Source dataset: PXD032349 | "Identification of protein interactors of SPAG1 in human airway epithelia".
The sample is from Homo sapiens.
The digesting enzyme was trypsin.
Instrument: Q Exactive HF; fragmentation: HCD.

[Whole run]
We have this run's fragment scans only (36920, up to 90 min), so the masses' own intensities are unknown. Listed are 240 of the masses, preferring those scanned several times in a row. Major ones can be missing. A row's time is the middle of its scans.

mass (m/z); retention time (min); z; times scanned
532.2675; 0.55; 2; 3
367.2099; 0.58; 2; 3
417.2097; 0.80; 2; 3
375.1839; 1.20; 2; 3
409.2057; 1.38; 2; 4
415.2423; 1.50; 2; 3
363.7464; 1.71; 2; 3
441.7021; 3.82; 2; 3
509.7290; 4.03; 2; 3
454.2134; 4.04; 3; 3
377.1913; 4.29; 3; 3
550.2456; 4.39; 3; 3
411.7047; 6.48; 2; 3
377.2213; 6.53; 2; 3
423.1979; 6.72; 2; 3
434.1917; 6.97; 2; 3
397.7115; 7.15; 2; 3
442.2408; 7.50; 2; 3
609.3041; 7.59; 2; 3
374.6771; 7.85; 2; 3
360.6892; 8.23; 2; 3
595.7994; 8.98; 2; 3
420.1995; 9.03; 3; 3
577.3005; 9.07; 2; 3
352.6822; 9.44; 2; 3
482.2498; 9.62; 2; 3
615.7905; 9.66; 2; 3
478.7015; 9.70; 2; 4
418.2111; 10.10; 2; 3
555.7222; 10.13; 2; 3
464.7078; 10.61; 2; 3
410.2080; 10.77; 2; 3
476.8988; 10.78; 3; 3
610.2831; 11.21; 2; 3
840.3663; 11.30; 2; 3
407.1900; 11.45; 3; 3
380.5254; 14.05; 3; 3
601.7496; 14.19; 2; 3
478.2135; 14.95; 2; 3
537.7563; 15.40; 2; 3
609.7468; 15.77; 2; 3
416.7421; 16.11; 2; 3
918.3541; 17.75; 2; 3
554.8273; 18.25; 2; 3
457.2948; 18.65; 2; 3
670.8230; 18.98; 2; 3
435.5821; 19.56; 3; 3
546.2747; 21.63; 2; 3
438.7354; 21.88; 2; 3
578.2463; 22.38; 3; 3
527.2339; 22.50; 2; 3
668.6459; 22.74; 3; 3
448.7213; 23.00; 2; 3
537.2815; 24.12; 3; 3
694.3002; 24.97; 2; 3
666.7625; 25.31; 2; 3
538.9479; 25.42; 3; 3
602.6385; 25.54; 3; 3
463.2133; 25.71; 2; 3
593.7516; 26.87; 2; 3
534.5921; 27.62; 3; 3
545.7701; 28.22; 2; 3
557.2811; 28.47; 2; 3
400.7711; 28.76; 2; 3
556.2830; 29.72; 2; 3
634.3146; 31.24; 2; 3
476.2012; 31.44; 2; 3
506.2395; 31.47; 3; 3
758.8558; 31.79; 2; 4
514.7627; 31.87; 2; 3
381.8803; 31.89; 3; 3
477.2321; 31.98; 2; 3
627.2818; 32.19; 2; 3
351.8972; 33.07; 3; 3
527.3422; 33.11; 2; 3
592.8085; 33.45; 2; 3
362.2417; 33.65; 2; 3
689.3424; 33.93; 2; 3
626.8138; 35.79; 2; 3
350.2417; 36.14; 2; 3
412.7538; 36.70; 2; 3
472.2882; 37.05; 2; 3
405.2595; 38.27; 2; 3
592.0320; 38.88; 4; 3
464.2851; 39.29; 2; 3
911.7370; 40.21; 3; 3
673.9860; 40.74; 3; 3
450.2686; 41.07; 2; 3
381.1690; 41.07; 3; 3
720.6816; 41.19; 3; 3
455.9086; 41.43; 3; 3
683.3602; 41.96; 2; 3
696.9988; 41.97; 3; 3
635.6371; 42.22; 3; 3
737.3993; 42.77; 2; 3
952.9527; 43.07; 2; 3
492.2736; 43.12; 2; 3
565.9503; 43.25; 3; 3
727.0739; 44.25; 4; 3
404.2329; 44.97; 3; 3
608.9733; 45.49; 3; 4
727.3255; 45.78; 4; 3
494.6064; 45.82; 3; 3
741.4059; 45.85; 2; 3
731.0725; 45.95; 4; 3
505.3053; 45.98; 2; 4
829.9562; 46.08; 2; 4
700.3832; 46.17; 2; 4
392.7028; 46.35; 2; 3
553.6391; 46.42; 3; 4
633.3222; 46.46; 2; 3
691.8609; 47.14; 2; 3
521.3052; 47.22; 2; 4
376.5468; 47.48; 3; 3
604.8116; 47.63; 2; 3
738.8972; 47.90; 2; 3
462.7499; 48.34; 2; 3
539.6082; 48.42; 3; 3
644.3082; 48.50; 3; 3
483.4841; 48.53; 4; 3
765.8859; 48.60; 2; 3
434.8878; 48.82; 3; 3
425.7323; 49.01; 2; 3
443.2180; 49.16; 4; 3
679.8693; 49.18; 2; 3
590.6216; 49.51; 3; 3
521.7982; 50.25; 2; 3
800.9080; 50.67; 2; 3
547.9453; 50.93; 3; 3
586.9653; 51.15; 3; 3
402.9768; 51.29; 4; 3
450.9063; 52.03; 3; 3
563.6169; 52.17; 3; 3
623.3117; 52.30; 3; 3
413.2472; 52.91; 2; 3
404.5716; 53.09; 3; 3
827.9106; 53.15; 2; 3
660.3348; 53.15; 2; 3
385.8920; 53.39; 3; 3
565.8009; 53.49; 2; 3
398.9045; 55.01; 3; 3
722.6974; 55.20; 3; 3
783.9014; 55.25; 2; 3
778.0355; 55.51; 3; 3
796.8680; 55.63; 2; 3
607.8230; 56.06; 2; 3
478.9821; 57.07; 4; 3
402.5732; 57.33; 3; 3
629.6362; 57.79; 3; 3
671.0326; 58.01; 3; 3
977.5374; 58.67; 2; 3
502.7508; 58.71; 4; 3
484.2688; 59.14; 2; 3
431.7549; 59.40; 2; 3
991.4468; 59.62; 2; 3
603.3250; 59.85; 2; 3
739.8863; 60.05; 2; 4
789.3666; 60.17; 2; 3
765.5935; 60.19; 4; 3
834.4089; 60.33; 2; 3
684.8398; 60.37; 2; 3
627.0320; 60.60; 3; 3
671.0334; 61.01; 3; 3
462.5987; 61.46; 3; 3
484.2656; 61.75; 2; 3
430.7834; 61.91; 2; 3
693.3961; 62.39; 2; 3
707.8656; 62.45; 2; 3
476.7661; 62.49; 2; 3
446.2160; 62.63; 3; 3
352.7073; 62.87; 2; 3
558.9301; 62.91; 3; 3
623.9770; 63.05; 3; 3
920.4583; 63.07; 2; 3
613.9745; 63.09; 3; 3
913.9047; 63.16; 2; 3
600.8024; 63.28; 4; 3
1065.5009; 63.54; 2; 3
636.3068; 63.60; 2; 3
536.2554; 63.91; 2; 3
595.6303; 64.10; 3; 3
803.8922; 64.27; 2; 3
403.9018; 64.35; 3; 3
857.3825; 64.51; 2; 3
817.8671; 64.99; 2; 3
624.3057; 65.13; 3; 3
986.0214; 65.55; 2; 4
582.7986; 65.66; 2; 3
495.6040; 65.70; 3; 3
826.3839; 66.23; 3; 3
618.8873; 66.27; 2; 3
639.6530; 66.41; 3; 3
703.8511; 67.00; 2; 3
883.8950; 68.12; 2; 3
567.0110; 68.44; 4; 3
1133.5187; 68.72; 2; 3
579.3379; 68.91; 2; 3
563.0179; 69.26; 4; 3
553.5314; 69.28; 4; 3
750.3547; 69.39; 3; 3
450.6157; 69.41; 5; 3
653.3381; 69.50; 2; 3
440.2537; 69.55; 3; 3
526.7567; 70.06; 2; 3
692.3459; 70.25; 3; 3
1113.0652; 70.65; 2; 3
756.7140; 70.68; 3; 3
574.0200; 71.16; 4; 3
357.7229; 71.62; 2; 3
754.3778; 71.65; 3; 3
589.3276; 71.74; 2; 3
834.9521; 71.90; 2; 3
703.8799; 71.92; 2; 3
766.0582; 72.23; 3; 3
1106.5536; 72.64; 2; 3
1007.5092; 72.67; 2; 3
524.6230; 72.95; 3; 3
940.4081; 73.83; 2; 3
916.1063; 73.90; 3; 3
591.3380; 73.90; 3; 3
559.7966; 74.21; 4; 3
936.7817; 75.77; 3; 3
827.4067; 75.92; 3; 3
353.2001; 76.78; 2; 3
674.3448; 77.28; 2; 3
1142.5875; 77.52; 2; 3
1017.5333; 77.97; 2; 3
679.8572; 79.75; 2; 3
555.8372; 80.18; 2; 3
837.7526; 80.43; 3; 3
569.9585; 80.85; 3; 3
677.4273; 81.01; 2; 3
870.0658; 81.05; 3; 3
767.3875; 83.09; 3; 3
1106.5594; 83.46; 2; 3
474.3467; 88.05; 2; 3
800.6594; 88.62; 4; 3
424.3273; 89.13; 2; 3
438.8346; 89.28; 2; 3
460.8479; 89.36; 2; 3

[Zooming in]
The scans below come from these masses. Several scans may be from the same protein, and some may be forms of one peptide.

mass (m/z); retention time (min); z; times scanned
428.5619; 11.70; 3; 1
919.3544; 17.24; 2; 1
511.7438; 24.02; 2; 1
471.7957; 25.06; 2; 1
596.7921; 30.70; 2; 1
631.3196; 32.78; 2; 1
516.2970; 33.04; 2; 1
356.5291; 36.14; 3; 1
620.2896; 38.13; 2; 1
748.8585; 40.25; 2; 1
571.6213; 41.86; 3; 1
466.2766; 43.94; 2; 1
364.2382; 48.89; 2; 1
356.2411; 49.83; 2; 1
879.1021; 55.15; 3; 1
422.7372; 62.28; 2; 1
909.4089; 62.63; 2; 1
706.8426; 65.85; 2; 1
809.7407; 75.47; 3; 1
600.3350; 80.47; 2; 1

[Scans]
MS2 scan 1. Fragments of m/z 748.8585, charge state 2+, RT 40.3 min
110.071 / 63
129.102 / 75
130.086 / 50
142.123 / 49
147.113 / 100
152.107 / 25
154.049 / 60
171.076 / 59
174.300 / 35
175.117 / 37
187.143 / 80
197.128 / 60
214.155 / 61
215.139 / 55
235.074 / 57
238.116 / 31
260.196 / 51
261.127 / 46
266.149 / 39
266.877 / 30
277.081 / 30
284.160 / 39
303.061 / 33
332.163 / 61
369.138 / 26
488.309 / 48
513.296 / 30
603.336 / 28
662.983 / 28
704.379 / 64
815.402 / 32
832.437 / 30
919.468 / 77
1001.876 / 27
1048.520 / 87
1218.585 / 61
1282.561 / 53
Peak annotations: {"y1": 147.113, "y2": 260.196, "y4": 488.309, "y5": 603.336, "y6": 704.379, "y7": 832.437, "y8": 919.468, "y9": 1048.520, "y11": 1282.561, "b2": 215.139, "y1-H2O": 129.102, "y1-NH3": 130.086, "y7-NH3": 815.402, "y11-CH4SO": 1218.585, "b2-H2O": 197.128, "b3-H2O": 284.160, "a2": 187.143, "internal-SM[Oxidation]": 235.074}
Sequence: LTSM[Oxidation]ESQTDDLIK, probability 99%
Protein: Dynein axonemal intermediate chain 1 (DNAI1, Q9UI46)

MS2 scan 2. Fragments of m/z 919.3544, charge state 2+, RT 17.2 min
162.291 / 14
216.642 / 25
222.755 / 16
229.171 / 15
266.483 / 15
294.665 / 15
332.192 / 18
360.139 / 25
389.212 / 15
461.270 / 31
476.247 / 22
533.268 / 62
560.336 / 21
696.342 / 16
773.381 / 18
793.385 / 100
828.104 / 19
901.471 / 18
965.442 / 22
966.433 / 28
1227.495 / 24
Peak annotations: no ion series assigned
Sequence: none found

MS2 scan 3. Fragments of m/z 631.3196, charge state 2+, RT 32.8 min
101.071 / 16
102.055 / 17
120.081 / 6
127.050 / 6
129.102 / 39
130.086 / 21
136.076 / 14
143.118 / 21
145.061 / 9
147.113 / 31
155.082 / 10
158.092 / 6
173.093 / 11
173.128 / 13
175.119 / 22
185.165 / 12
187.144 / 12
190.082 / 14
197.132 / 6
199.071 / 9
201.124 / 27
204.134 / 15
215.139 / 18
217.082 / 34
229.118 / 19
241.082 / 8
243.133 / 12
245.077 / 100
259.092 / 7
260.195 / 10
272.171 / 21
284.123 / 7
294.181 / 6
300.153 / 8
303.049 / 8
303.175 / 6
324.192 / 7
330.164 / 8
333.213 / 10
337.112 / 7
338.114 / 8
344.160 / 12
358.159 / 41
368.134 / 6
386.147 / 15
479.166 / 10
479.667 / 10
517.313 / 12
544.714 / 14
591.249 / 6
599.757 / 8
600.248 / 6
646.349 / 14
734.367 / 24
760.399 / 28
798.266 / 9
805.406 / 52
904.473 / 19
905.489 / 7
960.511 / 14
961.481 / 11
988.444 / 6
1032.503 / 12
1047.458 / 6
Peak annotations: {"y1": 147.113, "y3": 333.213, "y7": 734.367, "y8": 805.406, "y9": 904.473, "b2": 245.077, "b3": 358.159, "y1-H2O": 129.102, "y1-NH3": 130.086, "a2": 217.082, "a3": 330.164, "imm(Q)": 101.071, "imm(E)": 102.055}
Sequence: DELVAGSQESVK, probability 99%
Protein: Dynein axonemal intermediate chain 1 (DNAI1, Q9UI46)

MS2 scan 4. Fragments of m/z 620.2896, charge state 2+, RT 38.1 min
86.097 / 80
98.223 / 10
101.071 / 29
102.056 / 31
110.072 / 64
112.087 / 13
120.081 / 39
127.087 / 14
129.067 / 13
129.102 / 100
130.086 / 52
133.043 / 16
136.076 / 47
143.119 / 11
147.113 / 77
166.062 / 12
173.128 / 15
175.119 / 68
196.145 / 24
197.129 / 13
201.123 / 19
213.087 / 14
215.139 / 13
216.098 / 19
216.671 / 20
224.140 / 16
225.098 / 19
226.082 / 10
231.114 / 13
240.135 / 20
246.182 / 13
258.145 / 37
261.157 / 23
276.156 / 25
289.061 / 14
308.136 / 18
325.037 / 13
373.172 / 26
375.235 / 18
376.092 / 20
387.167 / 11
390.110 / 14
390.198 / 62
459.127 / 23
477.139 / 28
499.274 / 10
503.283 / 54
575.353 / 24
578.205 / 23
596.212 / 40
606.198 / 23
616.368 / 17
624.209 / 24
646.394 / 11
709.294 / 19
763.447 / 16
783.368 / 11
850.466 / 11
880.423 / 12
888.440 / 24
Peak annotations: {"y1": 147.113, "y2": 276.156, "y3": 390.198, "y4": 503.283, "y5": 616.368, "y6": 763.447, "y7": 850.466, "b3": 390.110, "b4": 477.139, "b5": 624.209, "y1-H2O": 129.102, "y1-NH3": 130.086, "y2-H2O": 258.145, "y3-NH3": 373.172, "b4-H2O": 459.127, "b5-H2O": 606.198, "a5": 596.212, "internal-HS": 225.098, "internal-C[Trioxidation]H": 289.061, "internal-C[Trioxidation]HS": 376.092, "imm(L/I)": 86.097, "imm(E)": 102.056, "imm(H)": 110.072, "imm(F)": 120.081}
Sequence: TC[Trioxidation]HSFIINEK, probability 85% / none of these, probability 15%
Protein: Eukaryotic translation initiation factor 3 subunit C (EIF3C, Q99613) (or a close relative)

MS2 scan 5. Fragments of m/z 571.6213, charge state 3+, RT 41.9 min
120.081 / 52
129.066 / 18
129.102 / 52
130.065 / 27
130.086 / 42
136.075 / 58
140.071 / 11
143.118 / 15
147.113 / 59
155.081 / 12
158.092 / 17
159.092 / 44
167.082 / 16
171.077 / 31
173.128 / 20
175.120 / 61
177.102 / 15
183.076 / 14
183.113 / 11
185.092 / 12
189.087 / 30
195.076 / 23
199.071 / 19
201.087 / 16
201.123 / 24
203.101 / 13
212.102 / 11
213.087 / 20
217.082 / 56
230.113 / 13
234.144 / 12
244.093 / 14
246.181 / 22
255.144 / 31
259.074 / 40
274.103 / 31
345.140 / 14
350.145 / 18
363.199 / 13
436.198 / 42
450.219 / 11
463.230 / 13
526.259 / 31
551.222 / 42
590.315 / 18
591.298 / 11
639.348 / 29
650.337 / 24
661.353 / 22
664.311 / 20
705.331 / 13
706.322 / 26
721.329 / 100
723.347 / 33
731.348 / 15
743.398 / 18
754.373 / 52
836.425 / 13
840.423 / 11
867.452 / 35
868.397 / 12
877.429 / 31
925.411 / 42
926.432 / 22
Peak annotations: {"y1": 147.113, "y2": 246.181, "y5": 590.315, "y6": 661.353, "y8": 877.429, "b2": 230.113, "b6": 723.347, "b7": 836.425, "y1-H2O": 129.102, "y1-NH3": 130.086, "b2-H2O": 212.102, "b2-NH3": 213.087, "b3-NH3": 350.145, "b4-NH3": 463.230, "b6-H2O": 705.331, "b6-NH3": 706.322, "internal-TQD": 345.140}
Sequence: QTHLQDLSEATQDVK, probability 99%
Protein: Pleckstrin homology domain-containing family S member 1 (PLEKHS1, Q5SXH7)
Further peaks fit a co-eluting peptide: EM[Oxidation]IDIYSTR/2 at m/z 572.27, with y1 175.120, y3 363.199, y4 526.259, y5 639.348, y6 754.373, y7 867.452

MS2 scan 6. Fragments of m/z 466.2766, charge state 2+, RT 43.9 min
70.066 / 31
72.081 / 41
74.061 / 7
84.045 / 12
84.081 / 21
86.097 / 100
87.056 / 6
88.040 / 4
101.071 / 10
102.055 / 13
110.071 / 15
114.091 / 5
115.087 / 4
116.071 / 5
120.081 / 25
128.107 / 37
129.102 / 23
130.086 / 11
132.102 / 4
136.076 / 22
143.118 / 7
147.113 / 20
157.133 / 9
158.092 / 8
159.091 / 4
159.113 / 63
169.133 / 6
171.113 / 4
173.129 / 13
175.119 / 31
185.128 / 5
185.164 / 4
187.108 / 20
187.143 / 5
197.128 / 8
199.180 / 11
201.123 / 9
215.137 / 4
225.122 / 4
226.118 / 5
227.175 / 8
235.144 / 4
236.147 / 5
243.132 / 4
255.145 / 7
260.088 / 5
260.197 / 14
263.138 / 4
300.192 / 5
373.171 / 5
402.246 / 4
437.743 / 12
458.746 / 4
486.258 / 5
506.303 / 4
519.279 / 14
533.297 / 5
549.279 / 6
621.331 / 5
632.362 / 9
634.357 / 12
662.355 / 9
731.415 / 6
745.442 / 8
Peak annotations: {"y1": 147.113, "y2": 260.197, "y5": 519.279, "y6": 632.362, "y7": 745.442, "b2": 187.108, "b3": 300.192, "y1-H2O": 129.102, "y1-NH3": 130.086, "a2": 159.113, "internal-SGD": 260.088, "internal-ISGD": 373.171, "imm(V)": 72.081, "imm(K-NH3)": 84.081, "imm(L/I)": 86.097, "imm(D)": 88.040}
Sequence: SVLISGDIK, probability 98%
Protein: Protein FAM98B (FAM98B, Q52LJ0)

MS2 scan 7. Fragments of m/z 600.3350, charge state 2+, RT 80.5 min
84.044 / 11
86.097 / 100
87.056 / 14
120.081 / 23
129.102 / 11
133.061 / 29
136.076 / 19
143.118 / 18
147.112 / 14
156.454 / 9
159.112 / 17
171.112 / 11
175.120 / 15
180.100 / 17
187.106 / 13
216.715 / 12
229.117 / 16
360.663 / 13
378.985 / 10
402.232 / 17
Peak annotations: no ion series assigned
Sequence: no reliable match

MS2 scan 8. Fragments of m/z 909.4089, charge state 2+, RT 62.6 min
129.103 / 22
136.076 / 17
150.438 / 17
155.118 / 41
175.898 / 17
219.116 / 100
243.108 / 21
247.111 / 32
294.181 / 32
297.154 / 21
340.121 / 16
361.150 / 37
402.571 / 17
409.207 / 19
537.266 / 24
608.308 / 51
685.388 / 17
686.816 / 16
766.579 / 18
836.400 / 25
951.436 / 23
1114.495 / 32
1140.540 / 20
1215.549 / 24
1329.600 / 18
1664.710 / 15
Peak annotations: {"y2": 294.181, "y3": 409.207, "y4": 537.266, "y5": 608.308, "y7": 836.400, "y8": 951.436, "y9": 1114.495, "y10": 1215.549, "y11": 1329.600, "b2": 247.111, "b3": 361.150, "y1-H2O": 129.103, "b3-CH4SO": 297.154, "a2": 219.116, "internal-NQ": 243.108, "imm(Y)": 136.076}
Sequence: M[Oxidation]VNQNTYDDIAQDFK, probability 90%
Protein: Dynein axonemal intermediate chain 1 (DNAI1, Q9UI46)

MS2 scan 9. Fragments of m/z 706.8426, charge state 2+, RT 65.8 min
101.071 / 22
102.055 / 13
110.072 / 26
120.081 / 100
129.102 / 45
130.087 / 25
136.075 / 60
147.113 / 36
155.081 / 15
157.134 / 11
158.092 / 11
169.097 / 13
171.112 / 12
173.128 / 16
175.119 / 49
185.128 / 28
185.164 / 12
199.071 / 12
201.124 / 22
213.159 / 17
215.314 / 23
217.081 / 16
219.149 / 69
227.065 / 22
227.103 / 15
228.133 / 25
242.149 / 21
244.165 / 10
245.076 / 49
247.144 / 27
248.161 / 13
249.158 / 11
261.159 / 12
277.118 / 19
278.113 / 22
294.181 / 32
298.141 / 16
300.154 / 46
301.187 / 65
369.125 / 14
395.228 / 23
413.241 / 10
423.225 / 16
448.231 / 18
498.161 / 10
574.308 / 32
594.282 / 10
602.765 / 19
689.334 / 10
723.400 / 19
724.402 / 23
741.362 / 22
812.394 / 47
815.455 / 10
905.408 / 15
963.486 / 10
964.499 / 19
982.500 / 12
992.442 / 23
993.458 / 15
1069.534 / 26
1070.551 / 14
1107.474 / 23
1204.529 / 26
Peak annotations: {"y1": 147.113, "y2": 248.161, "y3": 395.228, "y6": 741.362, "y7": 812.394, "y9": 982.500, "y10": 1069.534, "b2": 245.076, "y1-H2O": 129.102, "y1-NH3": 130.087, "y9-H2O": 964.499, "b2-H2O": 227.065, "a1": 102.055, "a2": 217.081, "internal-GIA": 242.149, "imm(F)": 120.081}
Sequence: EDVSGIASC[Carbamidomethyl]VFTK, probability 99%
Protein: LLGL scribble cell polarity complex component 2 (LLGL2, Q6P1M3)

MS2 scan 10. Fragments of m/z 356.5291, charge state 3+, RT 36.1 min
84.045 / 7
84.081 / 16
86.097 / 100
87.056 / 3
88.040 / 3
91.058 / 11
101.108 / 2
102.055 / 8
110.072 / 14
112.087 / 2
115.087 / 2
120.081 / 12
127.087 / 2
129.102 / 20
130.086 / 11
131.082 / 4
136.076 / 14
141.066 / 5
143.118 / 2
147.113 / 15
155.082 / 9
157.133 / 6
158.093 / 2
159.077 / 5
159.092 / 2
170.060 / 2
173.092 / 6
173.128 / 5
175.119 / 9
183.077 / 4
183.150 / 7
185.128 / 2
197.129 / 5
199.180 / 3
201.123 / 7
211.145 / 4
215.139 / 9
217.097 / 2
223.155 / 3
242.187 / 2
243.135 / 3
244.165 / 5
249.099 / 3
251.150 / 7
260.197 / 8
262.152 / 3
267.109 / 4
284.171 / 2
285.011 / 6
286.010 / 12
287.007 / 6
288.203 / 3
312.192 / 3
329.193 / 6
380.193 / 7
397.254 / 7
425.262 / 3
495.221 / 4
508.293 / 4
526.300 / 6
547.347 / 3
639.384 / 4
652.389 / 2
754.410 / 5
Peak annotations: {"y1": 147.113, "y2": 260.197, "y3": 397.254, "y4": 526.300, "y5": 639.384, "y6": 754.410, "b2": 243.135, "y1-H2O": 129.102, "y1-NH3": 130.086, "y2-H2O": 242.187, "y4-H2O": 508.293, "a2": 215.139, "internal-HL-CO": 223.155, "internal-EH-H2O": 249.099, "internal-HL": 251.150, "internal-EH": 267.109, "internal-LEH": 380.193, "internal-DLEH": 495.221, "imm(E-H2O)": 84.045, "imm(K-NH3)": 84.081, "imm(L/I)": 86.097, "imm(D)": 88.040, "imm(K)": 101.108, "imm(E)": 102.055, "imm(H)": 110.072}
Sequence: IEADLEHLK, probability 99%
Protein: Rho guanine nucleotide exchange factor 12 (ARHGEF12, Q9NZN5)

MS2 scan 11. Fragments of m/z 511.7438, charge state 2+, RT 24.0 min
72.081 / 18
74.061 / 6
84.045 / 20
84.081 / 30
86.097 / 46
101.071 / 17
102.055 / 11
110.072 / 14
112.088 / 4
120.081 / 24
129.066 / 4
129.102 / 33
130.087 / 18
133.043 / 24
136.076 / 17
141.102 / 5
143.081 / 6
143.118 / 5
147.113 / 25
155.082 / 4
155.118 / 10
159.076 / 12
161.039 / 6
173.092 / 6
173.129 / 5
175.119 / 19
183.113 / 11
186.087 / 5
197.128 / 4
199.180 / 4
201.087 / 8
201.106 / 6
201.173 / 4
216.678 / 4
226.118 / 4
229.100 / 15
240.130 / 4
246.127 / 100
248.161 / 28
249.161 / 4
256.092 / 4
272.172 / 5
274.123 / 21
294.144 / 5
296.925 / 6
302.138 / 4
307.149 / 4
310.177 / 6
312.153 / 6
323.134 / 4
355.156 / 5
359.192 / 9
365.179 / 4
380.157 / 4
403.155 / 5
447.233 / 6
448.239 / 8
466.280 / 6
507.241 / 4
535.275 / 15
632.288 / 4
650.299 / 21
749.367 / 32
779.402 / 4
Peak annotations: {"y1": 147.113, "y2": 248.161, "y4": 448.239, "y5": 535.275, "y6": 650.299, "y7": 749.367, "b2": 274.123, "y1-H2O": 129.102, "y1-NH3": 130.087, "y3-H2O": 359.192, "y6-H2O": 632.288, "a1": 133.043, "a2": 246.127, "internal-SA": 159.076, "internal-AE-CO": 173.092, "internal-AE": 201.087, "imm(V)": 72.081, "imm(T)": 74.061, "imm(E-H2O)": 84.045, "imm(K-NH3)": 84.081, "imm(L/I)": 86.097, "imm(E)": 102.055}
Sequence: C[Carbamidomethyl]LVDSAETK, probability 99%
Protein: LLGL scribble cell polarity complex component 2 (LLGL2, Q6P1M3)

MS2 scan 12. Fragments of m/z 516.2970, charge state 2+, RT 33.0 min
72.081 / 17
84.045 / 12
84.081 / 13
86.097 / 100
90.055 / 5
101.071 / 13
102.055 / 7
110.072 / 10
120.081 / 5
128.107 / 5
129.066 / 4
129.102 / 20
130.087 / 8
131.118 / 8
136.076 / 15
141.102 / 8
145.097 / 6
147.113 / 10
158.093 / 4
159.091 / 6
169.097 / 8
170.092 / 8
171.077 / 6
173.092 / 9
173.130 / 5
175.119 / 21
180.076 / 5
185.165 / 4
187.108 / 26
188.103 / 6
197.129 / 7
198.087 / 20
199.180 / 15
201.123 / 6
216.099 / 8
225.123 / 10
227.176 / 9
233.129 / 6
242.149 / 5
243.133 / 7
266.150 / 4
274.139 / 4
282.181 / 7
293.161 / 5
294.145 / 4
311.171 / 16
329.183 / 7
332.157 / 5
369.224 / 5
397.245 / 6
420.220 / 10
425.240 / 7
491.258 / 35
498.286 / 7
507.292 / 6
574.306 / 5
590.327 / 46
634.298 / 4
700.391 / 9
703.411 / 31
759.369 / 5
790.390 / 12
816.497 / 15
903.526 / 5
Peak annotations: {"y1": 175.119, "y4": 420.220, "y5": 491.258, "y6": 590.327, "y7": 703.411, "y8": 816.497, "y9": 903.526, "b2": 216.099, "b3": 329.183, "y1-NH3": 158.093, "y3-NH3": 332.157, "b2-H2O": 198.087, "b3-H2O": 311.171, "b4-NH3": 425.240, "a1": 101.071, "a2": 188.103, "precursor-H2O^2": 507.292, "internal-SI-CO": 173.130, "internal-II-CO": 199.180, "internal-SI": 201.123, "internal-II": 227.176, "internal-VAA": 242.149, "imm(V)": 72.081, "imm(Q-NH3)": 84.045, "imm(L/I)": 86.097}
Sequence: QSIIVAASSR, probability 99%
Protein: FERM, ARHGEF and pleckstrin domain-containing protein 1 (FARP1, Q9Y4F1)

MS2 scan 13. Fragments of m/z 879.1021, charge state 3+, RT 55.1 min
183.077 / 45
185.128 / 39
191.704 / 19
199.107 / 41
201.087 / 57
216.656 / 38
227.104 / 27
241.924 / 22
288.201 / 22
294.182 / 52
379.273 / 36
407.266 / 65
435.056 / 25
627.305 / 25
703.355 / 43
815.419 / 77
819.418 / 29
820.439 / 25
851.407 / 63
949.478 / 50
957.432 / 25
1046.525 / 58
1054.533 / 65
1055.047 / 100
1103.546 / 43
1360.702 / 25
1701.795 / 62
Peak annotations: {"y5": 627.305, "y9": 949.478, "y10": 1046.525, "y11": 1103.546, "y16": 1701.795, "y16^2": 851.407, "y20^2": 1054.533, "b2": 201.087, "b2-H2O": 183.077, "internal-PT": 199.107, "internal-EP": 227.104, "internal-PPV": 294.182, "internal-PPVL": 407.266}
Sequence: EAEPTPPVLPDEEKGPPGPAPEPER, probability 90%
Protein: CRACD-like protein (CRACDL, Q6NV74)

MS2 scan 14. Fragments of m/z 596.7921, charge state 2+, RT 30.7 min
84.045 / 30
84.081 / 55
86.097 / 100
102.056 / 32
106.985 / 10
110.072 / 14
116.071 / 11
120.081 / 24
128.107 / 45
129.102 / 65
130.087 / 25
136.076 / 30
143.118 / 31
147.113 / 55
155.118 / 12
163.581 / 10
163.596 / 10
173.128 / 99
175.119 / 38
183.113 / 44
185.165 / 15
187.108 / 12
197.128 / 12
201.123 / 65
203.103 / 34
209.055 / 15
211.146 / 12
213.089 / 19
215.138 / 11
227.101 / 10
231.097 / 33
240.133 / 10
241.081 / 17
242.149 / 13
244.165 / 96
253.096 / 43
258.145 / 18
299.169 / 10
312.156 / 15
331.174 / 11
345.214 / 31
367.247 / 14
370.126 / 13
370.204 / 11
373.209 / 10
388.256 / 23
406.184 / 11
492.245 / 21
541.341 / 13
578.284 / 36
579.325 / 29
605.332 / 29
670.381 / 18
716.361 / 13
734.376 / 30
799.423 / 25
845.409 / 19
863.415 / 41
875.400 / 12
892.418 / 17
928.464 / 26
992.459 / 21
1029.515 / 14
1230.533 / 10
Peak annotations: {"y1": 147.113, "y2": 244.165, "y3": 345.214, "y4": 492.245, "y5": 605.332, "y6": 734.376, "y7": 863.415, "y8": 992.459, "b2": 201.123, "y1-H2O": 129.102, "y1-NH3": 130.087, "y6-H2O": 716.361, "y7-CH4SO": 799.423, "y7-H2O": 845.409, "y8-CH4SO": 928.464, "y9-CH4SO": 1029.515, "b2-H2O": 183.113, "b3-H2O": 312.156, "a2": 173.128, "internal-TE-CO": 203.103, "internal-TE-H2O": 213.089, "internal-TE": 231.097, "imm(E-H2O)": 84.045, "imm(K-NH3)": 84.081, "imm(L/I)": 86.097, "imm(E)": 102.056}
Sequence: VTEEELM[Oxidation]TPK, probability 99%
Protein: Dynein axonemal intermediate chain 1 (DNAI1, Q9UI46)

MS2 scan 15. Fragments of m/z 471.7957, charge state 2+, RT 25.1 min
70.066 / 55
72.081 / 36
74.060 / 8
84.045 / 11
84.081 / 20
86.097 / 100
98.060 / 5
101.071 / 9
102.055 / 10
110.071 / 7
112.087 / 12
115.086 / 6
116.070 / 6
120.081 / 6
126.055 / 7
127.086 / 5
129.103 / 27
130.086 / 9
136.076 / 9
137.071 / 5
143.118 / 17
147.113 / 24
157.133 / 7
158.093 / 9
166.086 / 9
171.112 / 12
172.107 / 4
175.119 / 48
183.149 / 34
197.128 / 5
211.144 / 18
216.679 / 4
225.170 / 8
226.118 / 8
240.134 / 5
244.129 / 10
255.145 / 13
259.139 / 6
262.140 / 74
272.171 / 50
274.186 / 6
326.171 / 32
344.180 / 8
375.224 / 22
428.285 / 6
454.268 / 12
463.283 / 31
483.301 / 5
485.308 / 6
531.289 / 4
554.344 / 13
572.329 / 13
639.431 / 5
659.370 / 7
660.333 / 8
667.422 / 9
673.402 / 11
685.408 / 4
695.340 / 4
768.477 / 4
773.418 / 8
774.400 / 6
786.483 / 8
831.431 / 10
Peak annotations: {"y1": 175.119, "y6": 673.402, "y7": 786.483, "b4": 483.301, "b5": 554.344, "b6": 667.422, "b7": 768.477, "y1-NH3": 158.093, "y2-NH3": 259.139, "a6": 639.431, "precursor-NH3^2": 463.283, "imm(V)": 72.081, "imm(T)": 74.060, "imm(L/I)": 86.097, "imm(R-NH3)": 112.087}
Sequence: RLNVALTR, probability 95%
Protein: Regulator of nonsense transcripts 1 (UPF1, Q92900) (or a close relative)

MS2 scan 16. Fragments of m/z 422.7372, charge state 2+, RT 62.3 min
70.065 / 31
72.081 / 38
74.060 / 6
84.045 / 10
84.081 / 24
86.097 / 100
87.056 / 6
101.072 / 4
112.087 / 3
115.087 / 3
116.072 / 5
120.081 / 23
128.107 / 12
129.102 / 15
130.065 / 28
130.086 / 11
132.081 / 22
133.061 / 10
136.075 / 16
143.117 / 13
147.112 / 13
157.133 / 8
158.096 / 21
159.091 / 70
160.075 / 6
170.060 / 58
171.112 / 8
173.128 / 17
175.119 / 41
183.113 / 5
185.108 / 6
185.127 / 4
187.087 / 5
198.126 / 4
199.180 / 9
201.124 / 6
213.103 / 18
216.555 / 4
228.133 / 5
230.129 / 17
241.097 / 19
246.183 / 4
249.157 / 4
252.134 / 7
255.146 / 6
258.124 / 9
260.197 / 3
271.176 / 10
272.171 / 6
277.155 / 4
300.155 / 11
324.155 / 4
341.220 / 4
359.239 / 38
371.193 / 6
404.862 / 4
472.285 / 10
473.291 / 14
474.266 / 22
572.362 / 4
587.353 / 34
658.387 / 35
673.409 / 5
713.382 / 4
Peak annotations: {"y1": 175.119, "y3": 359.239, "y4": 474.266, "y5": 587.353, "y6": 658.387, "b2": 258.124, "y2-NH3": 271.176, "a2": 230.129, "internal-ALD": 300.155, "internal-ALDA": 371.193, "imm(L/I)": 86.097, "imm(R-NH3)": 112.087, "imm(W)": 159.091}
Sequence: WALDALR, probability 99%
Protein: Rho guanine nucleotide exchange factor 12 (ARHGEF12, Q9NZN5)

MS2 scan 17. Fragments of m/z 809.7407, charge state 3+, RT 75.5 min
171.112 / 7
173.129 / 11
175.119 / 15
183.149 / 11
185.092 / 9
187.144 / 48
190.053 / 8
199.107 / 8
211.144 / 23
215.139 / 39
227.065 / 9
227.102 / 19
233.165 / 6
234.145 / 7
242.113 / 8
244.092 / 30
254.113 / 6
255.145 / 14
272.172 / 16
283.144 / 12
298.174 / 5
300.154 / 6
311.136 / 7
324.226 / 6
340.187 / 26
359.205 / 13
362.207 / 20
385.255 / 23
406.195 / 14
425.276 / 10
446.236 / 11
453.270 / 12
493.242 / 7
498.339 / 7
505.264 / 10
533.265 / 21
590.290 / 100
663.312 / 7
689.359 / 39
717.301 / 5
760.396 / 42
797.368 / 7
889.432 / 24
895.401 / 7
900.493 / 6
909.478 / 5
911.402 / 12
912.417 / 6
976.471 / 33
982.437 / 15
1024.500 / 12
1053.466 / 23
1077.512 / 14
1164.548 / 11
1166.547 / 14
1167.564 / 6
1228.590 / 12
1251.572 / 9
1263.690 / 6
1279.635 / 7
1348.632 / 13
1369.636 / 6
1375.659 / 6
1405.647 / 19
Peak annotations: {"y1": 175.119, "y2": 272.172, "y3": 359.205, "y4": 446.236, "y5": 533.265, "y6": 590.290, "y7": 689.359, "y8": 760.396, "y9": 889.432, "y10": 976.471, "y11": 1077.512, "y12": 1164.548, "y13": 1251.572, "y14": 1348.632, "y15": 1405.647, "b2": 215.139, "b3": 362.207, "b8": 909.478, "y2-NH3": 255.145, "y21-H2O^2": 1024.500, "a2": 187.144, "internal-LG": 171.112, "internal-PL-CO": 183.149, "internal-SP": 185.092, "internal-PL": 211.144, "internal-GPS": 242.113, "internal-SPL": 298.174, "internal-EAV": 300.154, "internal-PLL": 324.226}
Sequence: TLFYSSPLLGPSSTSEAVGSSSPR, probability 99%
Protein: Pleckstrin homology domain-containing family S member 1 (PLEKHS1, Q5SXH7)

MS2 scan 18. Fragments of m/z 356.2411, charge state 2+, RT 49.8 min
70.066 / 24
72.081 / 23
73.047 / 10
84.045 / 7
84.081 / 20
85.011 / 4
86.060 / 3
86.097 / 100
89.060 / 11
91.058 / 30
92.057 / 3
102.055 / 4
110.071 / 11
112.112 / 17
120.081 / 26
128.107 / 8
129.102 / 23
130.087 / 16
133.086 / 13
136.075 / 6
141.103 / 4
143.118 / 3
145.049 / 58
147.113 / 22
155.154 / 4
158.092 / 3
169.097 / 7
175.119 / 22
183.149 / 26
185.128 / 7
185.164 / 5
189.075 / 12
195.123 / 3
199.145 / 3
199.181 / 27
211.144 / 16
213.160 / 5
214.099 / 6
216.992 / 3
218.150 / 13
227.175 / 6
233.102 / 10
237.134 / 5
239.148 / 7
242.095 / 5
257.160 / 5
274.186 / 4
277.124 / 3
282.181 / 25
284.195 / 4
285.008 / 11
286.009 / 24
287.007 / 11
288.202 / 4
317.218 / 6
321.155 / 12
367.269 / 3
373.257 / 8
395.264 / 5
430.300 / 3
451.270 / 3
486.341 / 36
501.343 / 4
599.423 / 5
Peak annotations: {"y1": 147.113, "y2": 218.150, "y3": 317.218, "y4": 430.300, "y5": 501.343, "b2": 211.144, "b3": 282.181, "b4": 395.264, "y1-H2O": 129.102, "y1-NH3": 130.087, "a1": 112.112, "a2": 183.149, "a4": 367.269, "internal-AIV": 284.195, "imm(V)": 72.081, "imm(K-NH3)": 84.081, "imm(L/I)": 86.097}
Sequence: [Delta:H(2)C(2)]-LAAIVAK, probability 85% / none of these, probability 15%
Protein: Large ribosomal subunit protein uL13 (RPL13A, P40429)

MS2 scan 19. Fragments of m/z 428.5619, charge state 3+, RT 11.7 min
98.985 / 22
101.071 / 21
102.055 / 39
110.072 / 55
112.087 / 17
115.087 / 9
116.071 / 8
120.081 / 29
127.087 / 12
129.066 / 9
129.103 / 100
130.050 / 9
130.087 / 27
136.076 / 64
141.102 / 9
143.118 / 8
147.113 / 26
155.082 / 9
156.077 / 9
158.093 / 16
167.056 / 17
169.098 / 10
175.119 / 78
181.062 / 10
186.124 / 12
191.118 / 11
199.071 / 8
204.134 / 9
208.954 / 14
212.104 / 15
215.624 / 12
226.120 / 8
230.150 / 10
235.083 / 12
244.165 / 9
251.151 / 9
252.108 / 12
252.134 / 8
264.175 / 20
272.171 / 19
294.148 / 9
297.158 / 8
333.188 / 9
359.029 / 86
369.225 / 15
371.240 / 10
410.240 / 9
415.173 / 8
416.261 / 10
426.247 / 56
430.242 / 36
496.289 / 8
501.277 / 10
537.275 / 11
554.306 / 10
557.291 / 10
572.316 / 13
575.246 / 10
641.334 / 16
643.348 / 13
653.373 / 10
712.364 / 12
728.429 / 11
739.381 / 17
Peak annotations: {"y1": 175.119, "y3": 333.188, "y4": 430.242, "y4^2": 215.624, "y5": 501.277, "y6": 572.316, "y7": 643.348, "b7": 712.364, "y1-NH3": 158.093, "y6-H2O": 554.306, "imm(Q)": 101.071, "imm(E)": 102.055, "imm(R-NH3)": 112.087}
Sequence: KSPQEAAAAPGTR, probability 98%
Protein: CRACD-like protein (CRACDL, Q6NV74)

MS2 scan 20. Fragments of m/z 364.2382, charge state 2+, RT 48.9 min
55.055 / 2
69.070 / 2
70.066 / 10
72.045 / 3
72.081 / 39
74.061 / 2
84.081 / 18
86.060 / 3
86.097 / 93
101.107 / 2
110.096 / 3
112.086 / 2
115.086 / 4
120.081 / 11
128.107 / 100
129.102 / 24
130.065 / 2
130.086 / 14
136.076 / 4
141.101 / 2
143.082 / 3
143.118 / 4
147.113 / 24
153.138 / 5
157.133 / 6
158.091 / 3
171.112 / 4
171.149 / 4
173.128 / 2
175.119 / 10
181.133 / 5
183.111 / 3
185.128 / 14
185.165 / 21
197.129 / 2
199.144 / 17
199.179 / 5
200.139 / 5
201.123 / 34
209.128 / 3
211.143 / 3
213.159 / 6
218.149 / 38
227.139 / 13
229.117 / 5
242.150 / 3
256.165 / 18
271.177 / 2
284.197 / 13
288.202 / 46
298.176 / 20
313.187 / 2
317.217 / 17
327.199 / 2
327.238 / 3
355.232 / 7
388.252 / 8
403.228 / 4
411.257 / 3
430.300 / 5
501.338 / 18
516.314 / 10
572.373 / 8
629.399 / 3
Relative to scan 18, this peptide measures about 15.99 Da heavier. Recurring here: that scan's y1, y2, y3, y4 and y5. Shifted by that mass: that scan's b2 to 227.139, b3 to 298.176, b4 to 411.257.
Peak annotations: {"y1": 147.113, "y2": 218.149, "y3": 317.217, "y4": 430.300, "y5": 501.338, "y6": 572.373, "b2": 227.139, "b3": 298.176, "b4": 411.257, "y1-H2O": 129.102, "y1-NH3": 130.086, "y2-H2O": 200.139, "y2-NH3": 201.123, "b2-H2O": 209.128, "a1": 128.107, "a2": 199.144, "precursor-H2O^2": 355.232, "internal-AA-CO": 115.086, "internal-AA": 143.082, "internal-VA-CO": 143.118, "internal-AI-CO": 157.133, "internal-VA": 171.112, "internal-AI": 185.128, "internal-IV-CO": 185.165, "internal-IV": 213.159, "internal-AAI": 256.165, "internal-AIV": 284.197, "imm(V)": 72.081, "imm(K-NH3)": 84.081, "imm(L/I)": 86.097, "imm(K)": 101.107}
Sequence: [Acetyl]-LAAIVAK, probability 90%
Protein: Large ribosomal subunit protein uL13 (RPL13A, P40429)

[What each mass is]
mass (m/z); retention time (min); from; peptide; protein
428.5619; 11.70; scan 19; KSPQEAAAAPGTR; CRACDL
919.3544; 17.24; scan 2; not assigned; -
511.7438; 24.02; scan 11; C[Carbamidomethyl]LVDSAETK; LLGL2
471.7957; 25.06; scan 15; RLNVALTR; UPF1 (or a close relative)
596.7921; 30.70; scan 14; VTEEELM[Oxidation]TPK; DNAI1
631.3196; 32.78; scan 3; DELVAGSQESVK; DNAI1
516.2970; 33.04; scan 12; QSIIVAASSR; FARP1
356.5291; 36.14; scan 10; IEADLEHLK; ARHGEF12
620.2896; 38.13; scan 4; TC[Trioxidation]HSFIINEK; EIF3C (or a close relative)
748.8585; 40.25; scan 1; LTSM[Oxidation]ESQTDDLIK; DNAI1
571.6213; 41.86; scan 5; QTHLQDLSEATQDVK; PLEKHS1
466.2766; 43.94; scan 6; SVLISGDIK; FAM98B
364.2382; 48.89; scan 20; [Acetyl]-LAAIVAK; RPL13A
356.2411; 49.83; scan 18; [Delta:H(2)C(2)]-LAAIVAK; RPL13A
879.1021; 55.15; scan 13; EAEPTPPVLPDEEKGPPGPAPEPER; CRACDL
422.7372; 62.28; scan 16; WALDALR; ARHGEF12
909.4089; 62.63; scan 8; M[Oxidation]VNQNTYDDIAQDFK; DNAI1
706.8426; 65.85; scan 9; EDVSGIASC[Carbamidomethyl]VFTK; LLGL2
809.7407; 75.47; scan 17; TLFYSSPLLGPSSTSEAVGSSSPR; PLEKHS1
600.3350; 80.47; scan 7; not assigned; -

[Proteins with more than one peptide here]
- Scans 1, 3, 8 and 14: 4 peptides of Dynein axonemal intermediate chain 1 (DNAI1, Q9UI46). These scans cover residues 125-136, 172-181, 266-278 and 289-303 of its 699 residues.
- Scans 5 and 17: 2 peptides of Pleckstrin homology domain-containing family S member 1 (PLEKHS1, Q5SXH7). These scans cover residues 149-172 and 190-204 of its 465 residues.
- Scans 9 and 11: 2 peptides of LLGL scribble cell polarity complex component 2 (LLGL2, Q6P1M3). These scans cover residues 893-905 and 933-941 of its 1020 residues.
- Scans 10 and 16: 2 peptides of Rho guanine nucleotide exchange factor 12 (ARHGEF12, Q9NZN5). These scans cover residues 1248-1254 and 1510-1518 of its 1544 residues.
- Scans 13 and 19: 2 peptides of CRACD-like protein (CRACDL, Q6NV74). These scans cover residues 438-462 and 652-664 of its 962 residues.